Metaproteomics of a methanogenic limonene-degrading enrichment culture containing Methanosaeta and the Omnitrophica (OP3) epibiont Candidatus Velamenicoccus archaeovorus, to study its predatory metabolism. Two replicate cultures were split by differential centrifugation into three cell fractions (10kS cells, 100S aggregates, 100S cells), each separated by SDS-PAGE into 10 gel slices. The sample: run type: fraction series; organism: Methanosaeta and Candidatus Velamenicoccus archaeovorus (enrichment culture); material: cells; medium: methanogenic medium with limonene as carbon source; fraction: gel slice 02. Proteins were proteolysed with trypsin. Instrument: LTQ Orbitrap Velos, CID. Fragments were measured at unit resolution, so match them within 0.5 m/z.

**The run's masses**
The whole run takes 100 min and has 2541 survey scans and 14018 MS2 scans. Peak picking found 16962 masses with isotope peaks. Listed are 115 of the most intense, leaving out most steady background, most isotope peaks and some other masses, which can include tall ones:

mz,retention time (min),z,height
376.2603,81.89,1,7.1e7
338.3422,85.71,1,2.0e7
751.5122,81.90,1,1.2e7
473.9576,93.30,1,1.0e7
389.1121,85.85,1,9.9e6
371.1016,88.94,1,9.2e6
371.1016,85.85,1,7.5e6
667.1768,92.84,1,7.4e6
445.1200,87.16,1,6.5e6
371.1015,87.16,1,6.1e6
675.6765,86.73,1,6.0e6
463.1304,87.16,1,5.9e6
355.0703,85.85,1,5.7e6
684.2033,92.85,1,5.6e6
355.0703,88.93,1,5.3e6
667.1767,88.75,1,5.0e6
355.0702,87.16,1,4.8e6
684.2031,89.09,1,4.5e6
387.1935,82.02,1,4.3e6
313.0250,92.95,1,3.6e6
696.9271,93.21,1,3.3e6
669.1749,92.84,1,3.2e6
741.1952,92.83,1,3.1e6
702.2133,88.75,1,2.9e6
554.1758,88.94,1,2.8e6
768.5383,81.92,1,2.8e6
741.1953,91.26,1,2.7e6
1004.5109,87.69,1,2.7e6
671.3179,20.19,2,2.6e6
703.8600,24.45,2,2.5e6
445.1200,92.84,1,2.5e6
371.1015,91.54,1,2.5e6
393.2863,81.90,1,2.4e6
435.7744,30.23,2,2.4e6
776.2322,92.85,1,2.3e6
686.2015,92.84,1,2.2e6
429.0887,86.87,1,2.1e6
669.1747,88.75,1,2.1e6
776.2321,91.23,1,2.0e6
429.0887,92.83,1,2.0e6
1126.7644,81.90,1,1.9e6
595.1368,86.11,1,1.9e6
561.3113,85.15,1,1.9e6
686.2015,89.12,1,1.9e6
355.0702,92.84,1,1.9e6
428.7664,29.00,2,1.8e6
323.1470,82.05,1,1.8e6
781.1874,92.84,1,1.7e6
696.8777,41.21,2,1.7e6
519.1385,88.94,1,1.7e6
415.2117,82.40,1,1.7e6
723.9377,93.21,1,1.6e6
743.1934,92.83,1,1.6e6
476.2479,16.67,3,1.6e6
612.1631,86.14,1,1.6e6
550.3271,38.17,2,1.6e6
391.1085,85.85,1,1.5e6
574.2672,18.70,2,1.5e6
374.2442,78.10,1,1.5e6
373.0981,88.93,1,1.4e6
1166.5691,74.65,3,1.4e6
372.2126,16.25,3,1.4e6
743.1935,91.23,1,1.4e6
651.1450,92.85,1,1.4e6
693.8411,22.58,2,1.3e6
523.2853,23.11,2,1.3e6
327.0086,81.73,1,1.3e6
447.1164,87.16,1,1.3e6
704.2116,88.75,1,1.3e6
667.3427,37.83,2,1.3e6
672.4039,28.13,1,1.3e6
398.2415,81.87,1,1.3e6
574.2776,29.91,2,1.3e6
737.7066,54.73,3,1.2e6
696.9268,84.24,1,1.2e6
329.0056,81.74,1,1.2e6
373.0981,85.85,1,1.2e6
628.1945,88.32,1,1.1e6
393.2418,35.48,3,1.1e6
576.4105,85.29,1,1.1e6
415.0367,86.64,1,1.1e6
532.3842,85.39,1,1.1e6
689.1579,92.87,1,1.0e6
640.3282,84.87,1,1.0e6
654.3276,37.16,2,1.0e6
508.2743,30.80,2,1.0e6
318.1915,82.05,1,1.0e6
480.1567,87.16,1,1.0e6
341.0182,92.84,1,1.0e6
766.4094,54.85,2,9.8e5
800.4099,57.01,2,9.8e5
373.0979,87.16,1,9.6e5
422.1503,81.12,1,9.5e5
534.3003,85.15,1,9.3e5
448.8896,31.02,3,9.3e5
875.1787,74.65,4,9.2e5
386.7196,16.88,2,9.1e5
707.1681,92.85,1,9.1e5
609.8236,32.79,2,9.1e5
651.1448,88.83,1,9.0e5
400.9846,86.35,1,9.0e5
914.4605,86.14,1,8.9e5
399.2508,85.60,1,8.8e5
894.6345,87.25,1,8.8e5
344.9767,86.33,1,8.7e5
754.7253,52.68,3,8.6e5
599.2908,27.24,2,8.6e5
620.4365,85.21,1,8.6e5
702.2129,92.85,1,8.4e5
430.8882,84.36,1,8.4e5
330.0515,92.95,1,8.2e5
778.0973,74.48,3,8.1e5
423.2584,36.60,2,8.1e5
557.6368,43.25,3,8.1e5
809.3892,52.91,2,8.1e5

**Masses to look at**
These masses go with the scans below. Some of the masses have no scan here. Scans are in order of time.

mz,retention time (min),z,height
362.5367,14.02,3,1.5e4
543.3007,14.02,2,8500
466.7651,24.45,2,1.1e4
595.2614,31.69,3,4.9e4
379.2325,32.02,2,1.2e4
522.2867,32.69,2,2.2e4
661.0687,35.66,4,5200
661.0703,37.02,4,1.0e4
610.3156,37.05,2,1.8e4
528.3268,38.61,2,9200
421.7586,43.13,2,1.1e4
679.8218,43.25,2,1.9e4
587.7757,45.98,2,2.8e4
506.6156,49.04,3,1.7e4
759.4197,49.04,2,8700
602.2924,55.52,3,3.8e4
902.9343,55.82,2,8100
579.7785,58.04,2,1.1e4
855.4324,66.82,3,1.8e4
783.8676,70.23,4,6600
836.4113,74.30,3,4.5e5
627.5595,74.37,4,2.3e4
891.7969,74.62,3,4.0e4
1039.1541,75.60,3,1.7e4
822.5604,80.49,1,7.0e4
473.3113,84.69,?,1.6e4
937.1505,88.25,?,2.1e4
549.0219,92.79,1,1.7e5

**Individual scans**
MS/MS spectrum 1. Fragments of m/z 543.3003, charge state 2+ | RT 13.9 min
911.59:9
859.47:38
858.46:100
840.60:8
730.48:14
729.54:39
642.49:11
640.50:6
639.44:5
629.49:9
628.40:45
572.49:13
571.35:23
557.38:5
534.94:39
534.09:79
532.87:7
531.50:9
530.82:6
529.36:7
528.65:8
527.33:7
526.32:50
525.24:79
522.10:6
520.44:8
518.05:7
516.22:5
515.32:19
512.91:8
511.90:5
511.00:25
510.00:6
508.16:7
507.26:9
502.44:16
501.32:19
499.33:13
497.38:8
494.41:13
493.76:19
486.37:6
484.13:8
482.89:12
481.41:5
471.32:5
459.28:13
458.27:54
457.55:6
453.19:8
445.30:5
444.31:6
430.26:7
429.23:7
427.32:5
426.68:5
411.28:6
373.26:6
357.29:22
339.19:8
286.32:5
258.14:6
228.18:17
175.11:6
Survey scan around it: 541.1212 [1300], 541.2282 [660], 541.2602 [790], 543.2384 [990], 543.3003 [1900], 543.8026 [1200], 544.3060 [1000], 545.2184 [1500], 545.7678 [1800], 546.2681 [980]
Possible identities: {"VKESALPADR": 0.99}
Marked peaks: 175.11 = y1 | 228.18 = b2 | 286.32 = y5 2+ | 339.19 = b3-H2O | 357.29 = b3 | 427.32 = b4-NH3 | 444.31 = b4 | 458.27 = y4 | 459.28 = y4 M+1 | 493.76 = y9 2+ | 497.38 = b5-H2O | 515.32 = b5 | 516.22 = b5 M+1 | 534.09 = p-H2O 2+ | 571.35 = y5 | 628.40 = b6 | 629.49 = b6 M+1 | 642.49 = y6 | 729.54 = y7 | 730.48 = y7 M+1 | 858.46 = y8 | 859.47 = y8 M+1 | 911.59 = b9

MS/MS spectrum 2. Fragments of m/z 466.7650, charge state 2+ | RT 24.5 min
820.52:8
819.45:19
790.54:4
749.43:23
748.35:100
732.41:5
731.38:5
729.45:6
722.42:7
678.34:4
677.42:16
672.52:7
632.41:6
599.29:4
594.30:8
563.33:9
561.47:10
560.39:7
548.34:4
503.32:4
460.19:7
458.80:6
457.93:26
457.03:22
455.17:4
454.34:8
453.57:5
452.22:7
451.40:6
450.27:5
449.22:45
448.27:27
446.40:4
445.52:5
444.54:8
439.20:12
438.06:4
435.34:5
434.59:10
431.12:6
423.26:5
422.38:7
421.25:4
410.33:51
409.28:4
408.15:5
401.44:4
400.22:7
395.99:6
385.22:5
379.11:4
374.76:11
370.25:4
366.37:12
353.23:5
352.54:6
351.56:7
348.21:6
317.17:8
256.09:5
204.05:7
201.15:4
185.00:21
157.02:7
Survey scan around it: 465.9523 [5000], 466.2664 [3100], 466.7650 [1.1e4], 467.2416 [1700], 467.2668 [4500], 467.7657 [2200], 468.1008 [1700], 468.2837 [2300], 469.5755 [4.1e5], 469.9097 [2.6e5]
Possible identities: {"IAANVM(ox)IGK": 0.99}
Marked peaks: 157.02 = a2 | 185.00 = b2 | 204.05 = y2 | 256.09 = b3 | 317.17 = y3 | 353.23 = b4-NH3 | 370.25 = b4 | 374.76 = y7 2+ | 410.33 = y8 2+ | 452.22 = b5-NH3 | 457.93 = p-H2O 2+ | 563.33 = y5 | 599.29 = b6-NH3 | 677.42 = y6 | 678.34 = y6 M+1 | 729.45 = b7 | 731.38 = y7-NH3 | 748.35 = y7 | 749.43 = y7 M+1 | 819.45 = y8 | 820.52 = y8 M+1

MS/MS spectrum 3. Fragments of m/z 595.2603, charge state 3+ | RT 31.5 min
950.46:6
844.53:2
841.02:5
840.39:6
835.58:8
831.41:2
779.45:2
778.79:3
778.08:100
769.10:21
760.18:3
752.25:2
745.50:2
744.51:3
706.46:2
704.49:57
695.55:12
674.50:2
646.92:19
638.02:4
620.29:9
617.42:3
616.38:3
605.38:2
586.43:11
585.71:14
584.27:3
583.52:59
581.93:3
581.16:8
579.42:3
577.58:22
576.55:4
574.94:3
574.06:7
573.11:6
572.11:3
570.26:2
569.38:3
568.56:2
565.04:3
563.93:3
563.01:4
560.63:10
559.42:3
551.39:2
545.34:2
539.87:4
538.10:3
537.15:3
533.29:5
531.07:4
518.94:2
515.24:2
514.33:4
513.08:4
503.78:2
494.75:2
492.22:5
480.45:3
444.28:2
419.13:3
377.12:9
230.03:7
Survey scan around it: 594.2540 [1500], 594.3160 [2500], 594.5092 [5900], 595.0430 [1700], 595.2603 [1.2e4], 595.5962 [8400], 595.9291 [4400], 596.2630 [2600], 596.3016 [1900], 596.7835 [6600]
Possible identities: {"NDFDLTKGDGTSNEDR": 0.99}
Marked peaks: 230.03 = b2 | 377.12 = b3 | 419.13 = y3 | 492.22 = b4 | 503.78 = b9 2+ | 533.29 = y4 | 539.87 = y10 2+ | 605.38 = b5 | 620.29 = y5 | 646.92 = y12 2+ | 695.55 = y13-H2O 2+ | 704.49 = y13 2+ | 706.46 = b6 | 769.10 = y14-H2O 2+ | 778.08 = y14 2+ | 835.58 = y15 2+ | 950.46 = y9

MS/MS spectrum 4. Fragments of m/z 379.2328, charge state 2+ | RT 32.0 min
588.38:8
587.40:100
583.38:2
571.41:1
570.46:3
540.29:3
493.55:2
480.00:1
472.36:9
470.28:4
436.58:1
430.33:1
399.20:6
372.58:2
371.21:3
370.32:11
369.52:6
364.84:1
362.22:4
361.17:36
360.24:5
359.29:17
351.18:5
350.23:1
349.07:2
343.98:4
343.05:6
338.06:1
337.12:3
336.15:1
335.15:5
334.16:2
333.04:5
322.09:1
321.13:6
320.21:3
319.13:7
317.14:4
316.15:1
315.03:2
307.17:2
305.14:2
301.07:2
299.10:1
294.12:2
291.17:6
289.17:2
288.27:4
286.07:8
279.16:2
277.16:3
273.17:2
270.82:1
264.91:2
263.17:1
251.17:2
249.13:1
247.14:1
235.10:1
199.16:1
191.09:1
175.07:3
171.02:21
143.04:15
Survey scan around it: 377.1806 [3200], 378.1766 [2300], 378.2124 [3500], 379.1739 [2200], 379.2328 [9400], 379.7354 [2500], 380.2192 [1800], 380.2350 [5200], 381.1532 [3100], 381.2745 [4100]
Possible identities: {"AVDLALR": 0.99}
Marked peaks: 143.04 = a2 | 171.02 = b2 | 175.07 = y1 | 286.07 = b3 | 288.27 = y2 | 359.29 = y3 | 360.24 = y3 M+1 | 370.32 = p-H2O 2+ | 399.20 = b4 | 470.28 = b5 | 472.36 = y4 | 583.38 = b6 | 587.40 = y5 | 588.38 = y5 M+1

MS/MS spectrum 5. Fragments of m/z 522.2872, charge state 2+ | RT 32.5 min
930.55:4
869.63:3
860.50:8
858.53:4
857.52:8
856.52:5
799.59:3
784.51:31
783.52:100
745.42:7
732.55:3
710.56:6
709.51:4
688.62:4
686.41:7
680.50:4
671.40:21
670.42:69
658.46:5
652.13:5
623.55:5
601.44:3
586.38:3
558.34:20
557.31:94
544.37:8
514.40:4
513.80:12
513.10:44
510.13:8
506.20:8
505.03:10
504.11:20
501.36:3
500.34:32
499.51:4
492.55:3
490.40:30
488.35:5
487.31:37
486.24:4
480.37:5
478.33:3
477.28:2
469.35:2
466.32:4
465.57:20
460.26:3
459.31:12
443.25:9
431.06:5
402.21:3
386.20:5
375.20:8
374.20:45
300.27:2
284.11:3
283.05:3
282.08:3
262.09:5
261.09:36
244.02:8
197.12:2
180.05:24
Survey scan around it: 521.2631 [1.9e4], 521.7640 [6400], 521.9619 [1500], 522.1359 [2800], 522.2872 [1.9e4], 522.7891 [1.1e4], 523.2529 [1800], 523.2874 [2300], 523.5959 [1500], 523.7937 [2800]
Possible identities: {"IM(ox)ILGGGPNR": 0.99}
Marked peaks: 261.09 = b2 | 374.20 = b3 | 375.20 = b3 M+1 | 386.20 = y3 | 443.25 = y4 | 459.31 = a4 | 469.35 = b4-H2O | 487.31 = b4 | 488.35 = b4 M+1 | 500.34 = y5 | 501.36 = y5 M+1 | 513.10 = p-H2O 2+ | 544.37 = b5 | 557.31 = y6 | 558.34 = y6 M+1 | 601.44 = b6 | 658.46 = b7 | 670.42 = y7 | 671.40 = y7 M+1 | 783.52 = y8 | 784.51 = y8 M+1 | 869.63 = b9 | 930.55 = y9

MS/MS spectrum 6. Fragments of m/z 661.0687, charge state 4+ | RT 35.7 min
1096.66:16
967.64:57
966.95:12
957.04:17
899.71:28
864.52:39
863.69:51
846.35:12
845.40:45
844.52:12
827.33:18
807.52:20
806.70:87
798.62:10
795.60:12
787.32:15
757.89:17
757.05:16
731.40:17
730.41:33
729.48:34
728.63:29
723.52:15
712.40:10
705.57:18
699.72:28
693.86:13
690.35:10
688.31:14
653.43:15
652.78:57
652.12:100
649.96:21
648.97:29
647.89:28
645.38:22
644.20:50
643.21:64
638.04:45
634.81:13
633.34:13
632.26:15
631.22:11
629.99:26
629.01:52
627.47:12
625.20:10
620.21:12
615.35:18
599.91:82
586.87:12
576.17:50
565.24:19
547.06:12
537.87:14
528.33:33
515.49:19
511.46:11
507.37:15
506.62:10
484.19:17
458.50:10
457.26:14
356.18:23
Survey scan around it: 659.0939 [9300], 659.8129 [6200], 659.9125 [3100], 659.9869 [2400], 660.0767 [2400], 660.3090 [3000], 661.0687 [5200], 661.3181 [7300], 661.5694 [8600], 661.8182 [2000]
Possible identities: {"INKEDVAISVKEEGVN(deam)ADNSAAHTE": 0.55, "INKEDVAISVKEEGVNADN(deam)SAAHTE": 0.30}
Same sequence; the site is what is uncertain.
Marked peaks (top candidate): 356.18 = b3 | 457.26 = y4 | 528.33 = y5 | 615.35 = y6 | 712.40 = y7-NH3 | 728.63 = b13 2+ | 729.48 = y7 | 806.70 = b15 2+ | 844.52 = y8 | 899.71 = b17 2+ | 957.04 = b18 2+

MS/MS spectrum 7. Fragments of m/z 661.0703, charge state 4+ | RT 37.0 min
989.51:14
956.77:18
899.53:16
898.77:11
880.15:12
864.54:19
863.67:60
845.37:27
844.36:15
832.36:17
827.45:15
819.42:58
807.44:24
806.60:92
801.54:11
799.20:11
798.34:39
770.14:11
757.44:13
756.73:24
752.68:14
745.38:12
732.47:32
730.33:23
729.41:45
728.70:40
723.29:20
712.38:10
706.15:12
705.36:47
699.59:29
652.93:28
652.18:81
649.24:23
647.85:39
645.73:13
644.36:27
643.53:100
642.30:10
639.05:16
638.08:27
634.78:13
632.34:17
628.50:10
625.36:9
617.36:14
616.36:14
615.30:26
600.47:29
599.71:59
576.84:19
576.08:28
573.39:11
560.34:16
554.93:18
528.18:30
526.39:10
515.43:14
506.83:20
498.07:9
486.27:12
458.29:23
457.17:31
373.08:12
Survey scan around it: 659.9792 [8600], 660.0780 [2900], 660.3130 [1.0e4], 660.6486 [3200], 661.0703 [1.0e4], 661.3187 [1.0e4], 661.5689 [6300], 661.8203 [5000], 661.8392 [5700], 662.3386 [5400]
Possible identities: {"INKEDVAISVKEEGVN(deam)ADNSAAHTE": 0.40, "INKEDVAISVKEEGVNADN(deam)SAAHTE": 0.15, "IN(deam)KEDVAISVKEEGVNADNSAAHTE": 0.05}
Same sequence; the site is what is uncertain.
Marked peaks (top candidate): 457.17 = y4 | 528.18 = y5 | 599.71 = b11 2+ | 615.30 = y6 | 712.38 = y7-NH3 | 728.70 = b13 2+ | 729.41 = y7 | 730.33 = y7 M+1 | 806.60 = b15 2+ | 844.36 = y8 | 880.15 = y17 2+ | 899.53 = b17 2+

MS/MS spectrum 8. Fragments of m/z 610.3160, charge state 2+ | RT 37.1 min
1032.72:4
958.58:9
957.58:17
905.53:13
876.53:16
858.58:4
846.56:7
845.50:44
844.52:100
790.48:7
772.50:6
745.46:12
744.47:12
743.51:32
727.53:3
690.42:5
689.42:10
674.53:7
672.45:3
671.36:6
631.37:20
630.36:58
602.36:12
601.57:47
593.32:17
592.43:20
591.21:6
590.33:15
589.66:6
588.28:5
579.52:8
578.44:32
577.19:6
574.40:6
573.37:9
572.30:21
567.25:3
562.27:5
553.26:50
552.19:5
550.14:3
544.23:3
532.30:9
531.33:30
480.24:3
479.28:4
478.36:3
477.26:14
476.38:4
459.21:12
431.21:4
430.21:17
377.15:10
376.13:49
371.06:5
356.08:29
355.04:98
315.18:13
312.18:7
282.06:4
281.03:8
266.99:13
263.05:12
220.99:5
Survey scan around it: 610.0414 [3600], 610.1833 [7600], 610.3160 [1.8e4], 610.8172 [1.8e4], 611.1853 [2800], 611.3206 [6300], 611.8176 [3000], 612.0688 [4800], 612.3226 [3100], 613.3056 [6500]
Possible identities: {"M(ox)DITIVTDPAK": 0.99}
Marked peaks: 263.05 = b2 | 315.18 = y3 | 376.13 = b3 | 377.15 = b3 M+1 | 430.21 = y4 | 431.21 = y4 M+1 | 459.21 = b4-H2O | 477.26 = b4 | 478.36 = b4 M+1 | 479.28 = y9 2+ | 531.33 = y5 | 532.30 = y5 M+1 | 562.27 = a5 | 572.30 = b5-H2O | 573.37 = b5-H2O M+1 | 590.33 = b5 | 591.21 = b5 M+1 | 601.57 = p-H2O 2+ | 630.36 = y6 | 631.37 = y6 M+1 | 671.36 = b6-H2O | 672.45 = b6-H2O M+1 | 689.42 = b6 | 690.42 = b6 M+1 | 743.51 = y7 | 744.47 = y7 M+1 | 772.50 = b7-H2O | 790.48 = b7 | 844.52 = y8 | 845.50 = y8 M+1 | 905.53 = b8 | 957.58 = y9 | 958.58 = y9 M+1

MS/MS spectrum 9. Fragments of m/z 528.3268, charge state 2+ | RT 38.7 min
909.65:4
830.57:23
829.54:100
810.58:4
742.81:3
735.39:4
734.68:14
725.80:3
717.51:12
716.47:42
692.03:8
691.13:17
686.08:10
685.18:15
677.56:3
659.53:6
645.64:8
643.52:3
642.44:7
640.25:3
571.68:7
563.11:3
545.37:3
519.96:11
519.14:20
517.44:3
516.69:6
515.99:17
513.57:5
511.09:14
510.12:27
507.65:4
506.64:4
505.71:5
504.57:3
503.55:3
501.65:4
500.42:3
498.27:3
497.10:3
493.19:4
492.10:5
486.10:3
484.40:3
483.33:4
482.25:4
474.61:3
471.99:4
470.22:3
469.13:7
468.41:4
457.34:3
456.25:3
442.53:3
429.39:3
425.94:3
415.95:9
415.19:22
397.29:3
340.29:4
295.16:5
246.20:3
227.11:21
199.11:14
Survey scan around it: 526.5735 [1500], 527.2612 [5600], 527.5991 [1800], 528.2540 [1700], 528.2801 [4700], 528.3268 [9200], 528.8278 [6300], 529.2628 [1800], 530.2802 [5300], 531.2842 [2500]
Possible identities: {"LLIGNEAVVK": 0.99}
Marked peaks: 199.11 = a2 | 227.11 = b2 | 246.20 = y2 | 340.29 = b3 | 397.29 = b4 | 415.19 = y8 2+ | 519.14 = p-H2O 2+ | 545.37 = y5 | 640.25 = b6 | 642.44 = y6-NH3 | 643.52 = y6-NH3 M+1 | 716.47 = y7 | 717.51 = y7 M+1 | 810.58 = b8 | 829.54 = y8 | 830.57 = y8 M+1 | 909.65 = b9

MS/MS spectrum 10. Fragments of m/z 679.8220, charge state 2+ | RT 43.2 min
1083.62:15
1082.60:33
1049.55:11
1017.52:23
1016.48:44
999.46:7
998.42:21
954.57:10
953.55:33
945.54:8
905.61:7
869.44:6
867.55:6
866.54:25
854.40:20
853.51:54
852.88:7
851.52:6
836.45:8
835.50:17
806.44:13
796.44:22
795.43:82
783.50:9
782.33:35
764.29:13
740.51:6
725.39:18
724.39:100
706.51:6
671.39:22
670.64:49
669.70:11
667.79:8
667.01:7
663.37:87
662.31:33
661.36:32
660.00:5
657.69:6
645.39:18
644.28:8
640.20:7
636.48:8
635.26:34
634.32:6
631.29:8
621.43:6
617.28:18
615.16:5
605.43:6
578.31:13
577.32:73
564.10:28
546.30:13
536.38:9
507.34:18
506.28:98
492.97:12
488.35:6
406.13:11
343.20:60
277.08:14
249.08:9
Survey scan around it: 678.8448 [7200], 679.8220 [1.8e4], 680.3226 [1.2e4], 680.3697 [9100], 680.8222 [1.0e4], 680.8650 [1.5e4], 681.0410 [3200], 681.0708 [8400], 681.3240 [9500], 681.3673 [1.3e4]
Possible identities: {"FEESAAFAYPAR": 0.99}
Marked peaks: 249.08 = a2 | 277.08 = b2 | 343.20 = y3 | 406.13 = b3 | 488.35 = y4-H2O | 506.28 = y4 | 507.34 = y4 M+1 | 546.30 = b5-H2O | 564.10 = b5 | 577.32 = y5 | 578.31 = y5 M+1 | 617.28 = b6-H2O | 635.26 = b6 | 670.64 = p-H2O 2+ | 724.39 = y6 | 725.39 = y6 M+1 | 764.29 = b7-H2O | 782.33 = b7 | 783.50 = b7 M+1 | 795.43 = y7 | 796.44 = y7 M+1 | 853.51 = b8 | 854.40 = b8 M+1 | 866.54 = y8 | 867.55 = y8 M+1 | 953.55 = y9 | 954.57 = y9 M+1 | 998.42 = b9-H2O | 1016.48 = b9 | 1017.52 = b9 M+1 | 1082.60 = y10 | 1083.62 = y10 M+1

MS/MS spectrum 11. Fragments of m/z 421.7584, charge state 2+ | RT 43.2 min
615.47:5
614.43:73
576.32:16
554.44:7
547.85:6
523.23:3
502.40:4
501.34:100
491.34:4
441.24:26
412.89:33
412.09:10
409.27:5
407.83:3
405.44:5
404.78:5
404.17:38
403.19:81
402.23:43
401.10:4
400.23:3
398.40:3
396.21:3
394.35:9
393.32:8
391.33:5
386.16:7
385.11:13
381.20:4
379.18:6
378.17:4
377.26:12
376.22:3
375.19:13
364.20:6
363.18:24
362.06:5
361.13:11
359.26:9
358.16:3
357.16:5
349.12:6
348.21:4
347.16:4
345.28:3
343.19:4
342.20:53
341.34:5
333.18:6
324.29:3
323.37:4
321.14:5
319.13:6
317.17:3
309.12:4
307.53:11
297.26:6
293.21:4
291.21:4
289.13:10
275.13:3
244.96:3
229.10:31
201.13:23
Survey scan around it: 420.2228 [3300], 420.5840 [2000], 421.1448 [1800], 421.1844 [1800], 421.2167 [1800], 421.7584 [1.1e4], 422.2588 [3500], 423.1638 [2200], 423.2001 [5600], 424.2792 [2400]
Possible identities: {"DLIVLNR": 0.98}
Marked peaks: 201.13 = a2 | 229.10 = b2 | 289.13 = y2 | 342.20 = b3 | 402.23 = y3 | 412.89 = p-H2O 2+ | 441.24 = b4 | 501.34 = y4 | 502.40 = y4 M+1 | 554.44 = b5 | 614.43 = y5 | 615.47 = y5 M+1

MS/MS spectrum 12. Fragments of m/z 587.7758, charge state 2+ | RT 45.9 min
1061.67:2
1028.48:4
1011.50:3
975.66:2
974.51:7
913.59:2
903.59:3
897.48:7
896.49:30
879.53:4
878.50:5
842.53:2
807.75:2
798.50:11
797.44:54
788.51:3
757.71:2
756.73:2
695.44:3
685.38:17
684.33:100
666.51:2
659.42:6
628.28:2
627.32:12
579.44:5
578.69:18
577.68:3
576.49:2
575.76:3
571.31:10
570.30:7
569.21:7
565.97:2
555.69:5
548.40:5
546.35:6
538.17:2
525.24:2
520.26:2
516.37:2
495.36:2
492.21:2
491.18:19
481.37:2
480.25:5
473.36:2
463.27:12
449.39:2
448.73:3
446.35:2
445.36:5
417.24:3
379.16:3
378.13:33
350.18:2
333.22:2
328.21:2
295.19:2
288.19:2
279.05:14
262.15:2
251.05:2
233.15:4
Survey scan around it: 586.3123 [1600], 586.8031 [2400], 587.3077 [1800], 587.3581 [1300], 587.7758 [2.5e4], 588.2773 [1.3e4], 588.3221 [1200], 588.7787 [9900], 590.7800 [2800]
Possible identities: {"YDVIGFM(ox)ADK": 0.99}
Marked peaks: 251.05 = a2 | 279.05 = b2 | 333.22 = y3 | 350.18 = a3 | 378.13 = b3 | 379.16 = b3 M+1 | 448.73 = y8 2+ | 463.27 = a4 | 480.25 = y4 | 481.37 = y4 M+1 | 491.18 = b4 | 492.21 = b4 M+1 | 548.40 = b5 | 578.69 = p-H2O 2+ | 627.32 = y5 | 628.28 = y5 M+1 | 684.33 = y6 | 685.38 = y6 M+1 | 695.44 = b6 | 797.44 = y7 | 798.50 = y7 M+1 | 878.50 = y8-H2O | 896.49 = y8 | 897.48 = y8 M+1 | 913.59 = b8 | 1011.50 = y9 | 1028.48 = b9

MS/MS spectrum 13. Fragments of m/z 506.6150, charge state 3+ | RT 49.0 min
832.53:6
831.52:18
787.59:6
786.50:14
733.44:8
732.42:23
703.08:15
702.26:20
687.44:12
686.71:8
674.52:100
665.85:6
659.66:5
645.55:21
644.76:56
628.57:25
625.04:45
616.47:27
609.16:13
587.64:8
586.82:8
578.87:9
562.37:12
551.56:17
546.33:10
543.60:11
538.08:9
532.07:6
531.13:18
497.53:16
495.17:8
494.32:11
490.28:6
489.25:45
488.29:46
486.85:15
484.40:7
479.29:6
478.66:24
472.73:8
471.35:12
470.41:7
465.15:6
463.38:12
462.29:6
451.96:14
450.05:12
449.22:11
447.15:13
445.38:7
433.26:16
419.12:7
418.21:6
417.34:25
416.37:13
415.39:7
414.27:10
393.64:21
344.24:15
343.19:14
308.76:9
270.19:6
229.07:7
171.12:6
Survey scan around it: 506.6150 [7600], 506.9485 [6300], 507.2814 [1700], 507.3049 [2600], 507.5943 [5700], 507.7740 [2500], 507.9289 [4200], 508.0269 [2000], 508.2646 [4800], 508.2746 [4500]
Possible identities: {"GIVYEGIVAQAAQAK": 0.99}
Marked peaks: 171.12 = b2 | 270.19 = b3 | 308.76 = y6 2+ | 344.24 = y7 2+ | 393.64 = y8 2+ | 416.37 = b8 2+ | 417.34 = y4 | 418.21 = y4 M+1 | 433.26 = b4 | 451.96 = b9 2+ | 471.35 = y5-NH3 | 488.29 = y5 | 543.60 = y11 2+ | 551.56 = b11 2+ | 562.37 = b5 | 586.82 = b12 2+ | 616.47 = y6 | 625.04 = y12 2+ | 674.52 = y13 2+ | 687.44 = y7 | 732.42 = b7 | 733.44 = b7 M+1 | 786.50 = y8 | 787.59 = y8 M+1 | 831.52 = b8 | 832.53 = b8 M+1

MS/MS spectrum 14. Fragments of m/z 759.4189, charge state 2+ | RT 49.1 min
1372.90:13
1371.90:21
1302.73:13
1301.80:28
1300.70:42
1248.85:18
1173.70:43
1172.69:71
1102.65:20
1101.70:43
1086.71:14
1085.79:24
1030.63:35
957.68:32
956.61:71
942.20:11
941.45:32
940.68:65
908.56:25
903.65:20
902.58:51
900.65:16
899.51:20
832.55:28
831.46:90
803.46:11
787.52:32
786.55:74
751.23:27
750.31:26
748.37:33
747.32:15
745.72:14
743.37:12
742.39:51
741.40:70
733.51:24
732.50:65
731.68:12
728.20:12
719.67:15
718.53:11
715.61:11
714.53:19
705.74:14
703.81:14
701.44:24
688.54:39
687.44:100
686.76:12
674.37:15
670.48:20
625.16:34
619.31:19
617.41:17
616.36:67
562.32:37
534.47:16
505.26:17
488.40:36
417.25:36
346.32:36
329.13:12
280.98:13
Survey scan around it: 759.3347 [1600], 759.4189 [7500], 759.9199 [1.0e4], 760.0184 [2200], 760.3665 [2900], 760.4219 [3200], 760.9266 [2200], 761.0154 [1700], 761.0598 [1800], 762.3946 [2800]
Same neutral mass as scan 13, at another charge and at about the same time. The peaks in common include that scan's b8, y4, y5, y6, y7, y8, y12 2+ and y13 2+.
Possible identities: {"GIVYEGIVAQAAQAK": 0.99}
Marked peaks: 346.32 = y3 | 417.25 = y4 | 488.40 = y5 | 534.47 = y11-H2O 2+ or a5 | 562.32 = b5 | 616.36 = y6 | 617.41 = y6 M+1 | 619.31 = b6 | 625.16 = y12 2+ | 674.37 = y13 2+ | 687.44 = y7 | 688.54 = y7 M+1 | 714.53 = b7-H2O | 715.61 = b7-H2O M+1 | 732.50 = b7 | 733.51 = b7 M+1 | 750.31 = p-H2O 2+ | 786.55 = y8 | 787.52 = y8 M+1 | 831.46 = b8 | 832.55 = b8 M+1 | 899.51 = y9 | 902.58 = b9 | 903.65 = b9 M+1 | 956.61 = y10 | 957.68 = y10 M+1 | 1030.63 = b10 | 1085.79 = y11 | 1086.71 = y11 M+1 | 1101.70 = b11 | 1102.65 = b11 M+1 | 1172.69 = b12 | 1173.70 = b12 M+1 | 1248.85 = y12 | 1300.70 = b13 | 1301.80 = b13 M+1 | 1371.90 = b14 | 1372.90 = b14 M+1

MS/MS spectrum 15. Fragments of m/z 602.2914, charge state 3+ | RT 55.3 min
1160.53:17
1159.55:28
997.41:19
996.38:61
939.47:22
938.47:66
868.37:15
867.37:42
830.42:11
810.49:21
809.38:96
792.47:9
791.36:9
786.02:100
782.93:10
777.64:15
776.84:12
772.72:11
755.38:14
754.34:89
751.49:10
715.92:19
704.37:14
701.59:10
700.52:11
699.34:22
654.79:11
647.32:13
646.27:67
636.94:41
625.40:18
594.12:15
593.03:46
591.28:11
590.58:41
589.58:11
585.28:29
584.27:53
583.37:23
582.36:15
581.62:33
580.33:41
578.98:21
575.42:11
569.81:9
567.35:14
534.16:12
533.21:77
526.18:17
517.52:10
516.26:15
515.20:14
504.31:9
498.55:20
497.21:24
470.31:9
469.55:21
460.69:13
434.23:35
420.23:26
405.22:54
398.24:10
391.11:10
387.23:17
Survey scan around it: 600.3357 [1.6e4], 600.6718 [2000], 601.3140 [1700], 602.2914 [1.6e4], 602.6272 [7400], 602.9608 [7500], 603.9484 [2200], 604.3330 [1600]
Possible identities: {"AYYVQEIEYIQEEK": 0.99}
Marked peaks: 398.24 = b3 | 405.22 = y3 | 434.23 = b7 2+ | 497.21 = b4 | 515.20 = y4-H2O | 516.26 = y4-NH3 | 526.18 = y8 2+ | 533.21 = y4 | 534.16 = y4 M+1 | 580.33 = b9 2+ | 590.58 = y9 2+ | 625.40 = b5 | 636.94 = b10 2+ | 646.27 = y5 | 647.32 = y5 M+1 | 654.79 = y10 2+ | 704.37 = y11 2+ | 754.34 = b6 | 755.38 = b6 M+1 | 786.02 = y12 2+ | 791.36 = y6-H2O | 809.38 = y6 | 810.49 = y6 M+1 | 867.37 = b7 or y13 2+ | 938.47 = y7 | 939.47 = y7 M+1 | 996.38 = b8 | 997.41 = b8 M+1 | 1159.55 = b9 | 1160.53 = b9 M+1

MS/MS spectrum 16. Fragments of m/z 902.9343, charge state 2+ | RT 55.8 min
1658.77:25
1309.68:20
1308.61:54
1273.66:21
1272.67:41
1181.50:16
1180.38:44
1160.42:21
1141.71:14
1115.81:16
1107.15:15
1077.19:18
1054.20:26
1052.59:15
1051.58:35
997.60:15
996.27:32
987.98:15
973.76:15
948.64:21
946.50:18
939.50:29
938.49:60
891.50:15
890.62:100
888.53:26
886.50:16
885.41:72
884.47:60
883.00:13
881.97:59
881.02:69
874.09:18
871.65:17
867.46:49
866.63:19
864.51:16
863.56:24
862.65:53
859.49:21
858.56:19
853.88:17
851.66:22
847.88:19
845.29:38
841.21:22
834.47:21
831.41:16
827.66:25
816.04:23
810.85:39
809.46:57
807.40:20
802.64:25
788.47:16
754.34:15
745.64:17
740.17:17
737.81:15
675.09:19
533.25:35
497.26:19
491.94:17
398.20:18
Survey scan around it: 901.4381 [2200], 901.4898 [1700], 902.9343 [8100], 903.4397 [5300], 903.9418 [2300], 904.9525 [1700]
The same neutral mass as scan 15, at another charge. The peaks in common include that scan's b3, b4, b6, y4, y6 and y7.
Possible identities: {"AYYVQEIEYIQEEK": 0.99}
Marked peaks: 398.20 = b3 | 497.26 = b4 | 533.25 = y4 | 754.34 = b6 | 809.46 = y6 | 858.56 = y13-H2O 2+ | 867.46 = b7 | 938.49 = y7 | 939.50 = y7 M+1 | 1051.58 = y8 | 1052.59 = y8 M+1 | 1272.67 = b10 | 1273.66 = b10 M+1 | 1308.61 = y10 | 1309.68 = y10 M+1 | 1658.77 = b13

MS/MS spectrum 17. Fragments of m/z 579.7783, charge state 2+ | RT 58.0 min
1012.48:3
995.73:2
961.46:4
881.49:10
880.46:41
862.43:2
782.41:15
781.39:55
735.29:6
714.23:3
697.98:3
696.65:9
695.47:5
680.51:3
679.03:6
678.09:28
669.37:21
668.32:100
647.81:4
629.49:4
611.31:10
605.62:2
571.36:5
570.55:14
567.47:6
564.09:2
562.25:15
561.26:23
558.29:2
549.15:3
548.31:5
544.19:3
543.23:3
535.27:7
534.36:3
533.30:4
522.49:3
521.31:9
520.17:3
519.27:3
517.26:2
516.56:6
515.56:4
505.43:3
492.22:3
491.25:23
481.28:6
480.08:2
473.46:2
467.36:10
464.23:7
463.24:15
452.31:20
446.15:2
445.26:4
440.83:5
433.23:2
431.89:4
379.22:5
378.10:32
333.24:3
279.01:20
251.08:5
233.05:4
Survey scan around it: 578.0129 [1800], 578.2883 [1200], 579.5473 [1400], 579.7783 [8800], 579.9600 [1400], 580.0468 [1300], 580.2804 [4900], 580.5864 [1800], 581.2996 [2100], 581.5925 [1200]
Against scan 12, the neutral mass is about 16.00 Da lighter. Shared peaks include that scan's b2, b3, b4, b5, b6 and y3. Shifted by that mass: that scan's b9 to 1012.48, y4 to 464.23, y5 to 611.31, y6 to 668.32, y7 to 781.39.
Possible identities: {"YDVIGFMADK": 0.99}
Marked peaks: 251.08 = a2 | 279.01 = b2 | 333.24 = y3 | 378.10 = b3 | 379.22 = b3 M+1 | 463.24 = a4 | 464.23 = y4 | 491.25 = b4 | 492.22 = b4 M+1 | 548.31 = b5 | 570.55 = p-H2O 2+ | 611.31 = y5 | 668.32 = y6 | 669.37 = y6 M+1 | 695.47 = b6 | 781.39 = y7 | 782.41 = y7 M+1 | 862.43 = y8-H2O | 880.46 = y8 | 881.49 = y8 M+1 | 1012.48 = b9

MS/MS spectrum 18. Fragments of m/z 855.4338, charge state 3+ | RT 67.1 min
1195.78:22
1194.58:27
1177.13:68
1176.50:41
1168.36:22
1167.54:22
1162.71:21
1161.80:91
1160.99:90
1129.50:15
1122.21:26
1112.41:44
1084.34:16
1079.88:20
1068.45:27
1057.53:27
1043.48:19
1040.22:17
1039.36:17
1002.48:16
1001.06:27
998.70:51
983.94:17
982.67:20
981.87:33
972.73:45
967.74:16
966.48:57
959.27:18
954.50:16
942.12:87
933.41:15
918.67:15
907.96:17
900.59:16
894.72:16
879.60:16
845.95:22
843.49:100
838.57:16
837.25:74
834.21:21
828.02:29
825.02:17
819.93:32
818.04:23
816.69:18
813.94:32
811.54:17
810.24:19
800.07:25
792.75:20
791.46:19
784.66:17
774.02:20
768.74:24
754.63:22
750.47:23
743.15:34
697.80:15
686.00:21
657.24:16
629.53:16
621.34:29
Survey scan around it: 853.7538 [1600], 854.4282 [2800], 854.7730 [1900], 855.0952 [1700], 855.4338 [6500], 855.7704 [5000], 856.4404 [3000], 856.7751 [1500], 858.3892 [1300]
Possible identities: {"LVEGGILGNM(ox)KLEDLSEEGLEFR": 0.99}
Marked peaks: 621.34 = y5 or b12 2+ | 686.00 = b13 2+ | 750.47 = y6 | 800.07 = b15 2+ | 843.49 = b16 2+ | 879.60 = y7 | 907.96 = b17 2+ | 942.12 = y16 2+ | 966.48 = y8 | 972.73 = b18 2+ | 998.70 = y17 2+ | 1001.06 = b19 2+ | 1057.53 = b20 2+ | 1112.41 = y20 2+ | 1122.21 = b21 2+ | 1176.50 = y21 2+ | 1194.58 = y10

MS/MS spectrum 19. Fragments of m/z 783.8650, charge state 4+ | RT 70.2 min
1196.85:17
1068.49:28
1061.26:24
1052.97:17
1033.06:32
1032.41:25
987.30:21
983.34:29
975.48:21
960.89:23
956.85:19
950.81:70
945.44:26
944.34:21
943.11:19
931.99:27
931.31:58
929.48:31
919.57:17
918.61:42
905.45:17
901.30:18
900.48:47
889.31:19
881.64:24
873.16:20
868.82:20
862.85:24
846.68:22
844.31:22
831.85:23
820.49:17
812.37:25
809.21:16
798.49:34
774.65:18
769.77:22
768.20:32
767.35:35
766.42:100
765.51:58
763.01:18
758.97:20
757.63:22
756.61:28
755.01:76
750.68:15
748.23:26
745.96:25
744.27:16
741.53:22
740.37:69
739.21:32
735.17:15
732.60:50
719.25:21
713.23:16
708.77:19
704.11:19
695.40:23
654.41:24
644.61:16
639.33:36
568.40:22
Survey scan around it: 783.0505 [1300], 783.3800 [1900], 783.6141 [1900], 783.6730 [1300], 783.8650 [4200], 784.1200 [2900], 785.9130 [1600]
Possible identities: {"TYPESQVLSEM(ox)DN(deam)LLNNVGGDVTATYER": 0.30, "TYPESQVLSEM(ox)DNLLNNVGGDVTATYER via the M+1 peak": 0.30, "TYPESQVLSEM(ox)DNLLN(deam)NVGGDVTATYER": 0.10, "TYPESQVLSEM(ox)DNLLNN(deam)VGGDVTATYER": 0.05}
Marked peaks (top candidate): 568.40 = y4 | 639.33 = y5 | 740.37 = y6 | 741.53 = y6 M+1 | 755.01 = y14 2+ | 900.48 = b8-H2O | 901.30 = b8-H2O M+1 | 918.61 = b8 | 919.57 = b8 M+1 | 1033.06 = b18 2+ | 1068.49 = y10

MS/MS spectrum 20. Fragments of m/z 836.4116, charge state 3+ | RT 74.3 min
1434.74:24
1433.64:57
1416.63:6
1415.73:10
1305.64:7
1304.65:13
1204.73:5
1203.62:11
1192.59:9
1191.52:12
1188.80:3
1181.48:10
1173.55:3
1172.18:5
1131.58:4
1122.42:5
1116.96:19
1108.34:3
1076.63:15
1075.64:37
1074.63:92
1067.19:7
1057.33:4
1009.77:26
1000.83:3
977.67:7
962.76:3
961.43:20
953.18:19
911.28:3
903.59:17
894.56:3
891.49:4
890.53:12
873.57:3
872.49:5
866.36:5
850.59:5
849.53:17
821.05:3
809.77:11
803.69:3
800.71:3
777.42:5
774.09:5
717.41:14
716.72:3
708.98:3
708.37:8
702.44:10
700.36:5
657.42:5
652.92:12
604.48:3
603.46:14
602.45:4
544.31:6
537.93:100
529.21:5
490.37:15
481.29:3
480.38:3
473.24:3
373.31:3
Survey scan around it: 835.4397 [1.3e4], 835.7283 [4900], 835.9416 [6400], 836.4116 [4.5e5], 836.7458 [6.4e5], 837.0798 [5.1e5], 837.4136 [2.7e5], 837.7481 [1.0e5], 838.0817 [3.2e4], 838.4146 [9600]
Possible identities: {"VFTGDQELADDLEPQFVLDVEK": 0.99}
Marked peaks: 473.24 = y4-NH3 | 490.37 = y4 | 537.93 = y9 2+ | 602.45 = y10 2+ | 603.46 = y5 | 604.48 = y5 M+1 | 652.92 = b12 2+ | 702.44 = y6 | 717.41 = b13 2+ | 774.09 = y13 2+ | 777.42 = b7 | 809.77 = y14 2+ | 821.05 = b15-H2O 2+ | 849.53 = y7 | 850.59 = y7 M+1 | 872.49 = b8-H2O | 873.57 = b8-H2O M+1 | 890.53 = b8 | 891.49 = b8 M+1 | 894.56 = b16-H2O 2+ | 903.59 = b16 2+ | 953.18 = b17 2+ | 961.43 = b9 | 977.67 = y8 | 1009.77 = b18 2+ | 1067.19 = b19 2+ | 1074.63 = y9 | 1075.64 = y9 M+1 | 1116.96 = b20 2+ | 1172.18 = b21-H2O 2+ | 1173.55 = b11-H2O | 1181.48 = b21 2+ | 1191.52 = b11 | 1192.59 = b11 M+1 | 1203.62 = y10 | 1304.65 = b12 | 1305.64 = b12 M+1 | 1415.73 = b13-H2O | 1416.63 = b13-H2O M+1 | 1433.64 = b13 | 1434.74 = b13 M+1

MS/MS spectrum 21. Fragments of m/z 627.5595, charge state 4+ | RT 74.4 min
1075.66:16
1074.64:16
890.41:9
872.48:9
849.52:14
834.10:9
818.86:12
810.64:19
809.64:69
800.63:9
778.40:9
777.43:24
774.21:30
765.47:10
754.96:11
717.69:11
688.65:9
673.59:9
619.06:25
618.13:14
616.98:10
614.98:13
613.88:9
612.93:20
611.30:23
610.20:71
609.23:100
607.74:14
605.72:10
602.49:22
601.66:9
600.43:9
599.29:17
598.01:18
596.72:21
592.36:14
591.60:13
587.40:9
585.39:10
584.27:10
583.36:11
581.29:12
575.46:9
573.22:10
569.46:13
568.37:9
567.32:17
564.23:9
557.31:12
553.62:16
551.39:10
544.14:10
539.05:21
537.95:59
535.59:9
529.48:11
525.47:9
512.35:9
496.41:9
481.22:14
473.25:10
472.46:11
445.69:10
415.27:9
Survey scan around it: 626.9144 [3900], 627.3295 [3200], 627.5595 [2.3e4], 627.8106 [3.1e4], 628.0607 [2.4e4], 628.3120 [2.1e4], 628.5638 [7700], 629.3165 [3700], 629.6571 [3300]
The same neutral mass as scan 20, at another charge and at about the same time. Shared peaks include that scan's b7, b8, y7, y9, y9 2+, y13 2+ and y14 2+.
Possible identities: {"VFTGDQELADDLEPQFVLDVEK": 0.90}
Marked peaks: 537.95 = y9 2+ | 774.21 = y13 2+ | 777.43 = b7 | 778.40 = b7 M+1 | 809.64 = y14 2+ | 849.52 = y7 | 872.48 = b8-H2O | 890.41 = b8 | 1074.64 = y9

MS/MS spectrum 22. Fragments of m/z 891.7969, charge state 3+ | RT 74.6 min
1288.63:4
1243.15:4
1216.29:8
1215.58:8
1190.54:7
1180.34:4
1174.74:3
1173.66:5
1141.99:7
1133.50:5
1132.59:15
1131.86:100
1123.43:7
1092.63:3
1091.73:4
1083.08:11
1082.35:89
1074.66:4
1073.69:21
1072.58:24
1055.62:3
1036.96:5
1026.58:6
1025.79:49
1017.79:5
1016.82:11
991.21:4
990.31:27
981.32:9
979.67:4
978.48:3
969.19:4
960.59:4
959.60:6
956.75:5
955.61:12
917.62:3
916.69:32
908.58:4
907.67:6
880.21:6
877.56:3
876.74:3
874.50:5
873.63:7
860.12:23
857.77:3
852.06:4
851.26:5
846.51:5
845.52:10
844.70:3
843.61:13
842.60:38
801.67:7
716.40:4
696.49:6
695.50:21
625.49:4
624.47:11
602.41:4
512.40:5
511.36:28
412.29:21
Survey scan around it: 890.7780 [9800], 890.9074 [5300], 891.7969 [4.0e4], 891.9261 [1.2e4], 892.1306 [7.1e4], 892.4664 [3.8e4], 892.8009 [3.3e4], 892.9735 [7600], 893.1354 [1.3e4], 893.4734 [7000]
Possible identities: {"IYDPLNENITDTSNQLFAIVPAPK": 0.99}
Marked peaks: 412.29 = y4 | 511.36 = y5 | 512.40 = y5 M+1 | 602.41 = b5 | 624.47 = y6 | 625.49 = y6 M+1 | 695.50 = y7 | 696.49 = y7 M+1 | 716.40 = b6 | 801.67 = y15 2+ | 842.60 = y8 | 843.61 = y8 M+1 | 845.52 = b7 | 846.51 = b7 M+1 | 860.12 = b15 2+ | 916.69 = b16 2+ | 955.61 = y9 | 956.75 = y9 M+1 | 959.60 = b8 | 960.59 = b8 M+1 | 979.67 = y18 2+ | 990.31 = b17 2+ | 1016.82 = b18-H2O 2+ | 1025.79 = b18 2+ | 1055.62 = b9-NH3 | 1072.58 = b9 | 1073.69 = b9 M+1 | 1082.35 = b19 2+ | 1131.86 = b20 2+ | 1132.59 = y21-H2O 2+ | 1173.66 = b10 | 1174.74 = b10 M+1 | 1288.63 = b11

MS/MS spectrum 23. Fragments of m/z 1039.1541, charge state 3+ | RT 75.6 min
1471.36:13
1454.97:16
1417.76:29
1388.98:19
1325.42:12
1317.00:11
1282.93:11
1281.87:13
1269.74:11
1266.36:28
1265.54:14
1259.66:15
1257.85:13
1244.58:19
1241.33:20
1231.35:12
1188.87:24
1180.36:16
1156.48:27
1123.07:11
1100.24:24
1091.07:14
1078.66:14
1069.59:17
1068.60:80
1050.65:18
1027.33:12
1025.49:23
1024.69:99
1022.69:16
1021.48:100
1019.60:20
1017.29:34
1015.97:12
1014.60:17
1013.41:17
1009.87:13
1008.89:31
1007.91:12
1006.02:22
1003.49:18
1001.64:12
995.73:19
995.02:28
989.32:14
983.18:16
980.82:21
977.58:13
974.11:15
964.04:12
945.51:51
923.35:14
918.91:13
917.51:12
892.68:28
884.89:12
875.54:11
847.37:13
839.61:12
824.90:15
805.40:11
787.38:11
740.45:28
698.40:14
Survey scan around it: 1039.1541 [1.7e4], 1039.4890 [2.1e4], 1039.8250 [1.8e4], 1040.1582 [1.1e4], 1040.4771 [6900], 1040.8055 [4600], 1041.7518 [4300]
Possible identities: {"TYPESQVLSEMDNLLNNVGGDVTATYER": 0.90}
Marked peaks: 740.45 = y6 | 787.38 = b7-H2O | 805.40 = b7 | 839.61 = y7 | 1024.69 = b18 2+ | 1068.60 = y10 | 1069.59 = y10 M+1 | 1188.87 = b22 2+ | 1265.54 = b11 | 1269.74 = y23 2+ | 1325.42 = b25 2+ | 1471.36 = b27 2+

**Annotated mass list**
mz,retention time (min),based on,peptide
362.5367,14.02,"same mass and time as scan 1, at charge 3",VKESALPADR
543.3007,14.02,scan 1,VKESALPADR
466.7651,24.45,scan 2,IAANVM(ox)IGK
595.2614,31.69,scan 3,NDFDLTKGDGTSNEDR
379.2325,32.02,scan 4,AVDLALR
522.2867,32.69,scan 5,IM(ox)ILGGGPNR
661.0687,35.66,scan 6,INKEDVAISVKEEGVN(deam)ADNSAAHTE (site uncertain)
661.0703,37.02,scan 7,INKEDVAISVKEEGVN(deam)ADNSAAHTE (only a guess)
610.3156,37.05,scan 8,M(ox)DITIVTDPAK
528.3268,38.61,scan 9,LLIGNEAVVK
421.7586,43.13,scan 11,DLIVLNR
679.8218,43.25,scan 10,FEESAAFAYPAR
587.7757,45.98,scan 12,YDVIGFM(ox)ADK
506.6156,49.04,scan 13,GIVYEGIVAQAAQAK
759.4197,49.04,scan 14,GIVYEGIVAQAAQAK
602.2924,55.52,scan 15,AYYVQEIEYIQEEK
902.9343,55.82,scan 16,AYYVQEIEYIQEEK
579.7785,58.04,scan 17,YDVIGFMADK
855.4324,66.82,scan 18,LVEGGILGNM(ox)KLEDLSEEGLEFR
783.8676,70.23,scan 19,TYPESQVLSEM(ox)DN(deam)LLNNVGGDVTATYER (only a guess)
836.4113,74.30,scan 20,VFTGDQELADDLEPQFVLDVEK
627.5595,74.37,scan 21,VFTGDQELADDLEPQFVLDVEK
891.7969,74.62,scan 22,IYDPLNENITDTSNQLFAIVPAPK
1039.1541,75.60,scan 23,TYPESQVLSEMDNLLNNVGGDVTATYER
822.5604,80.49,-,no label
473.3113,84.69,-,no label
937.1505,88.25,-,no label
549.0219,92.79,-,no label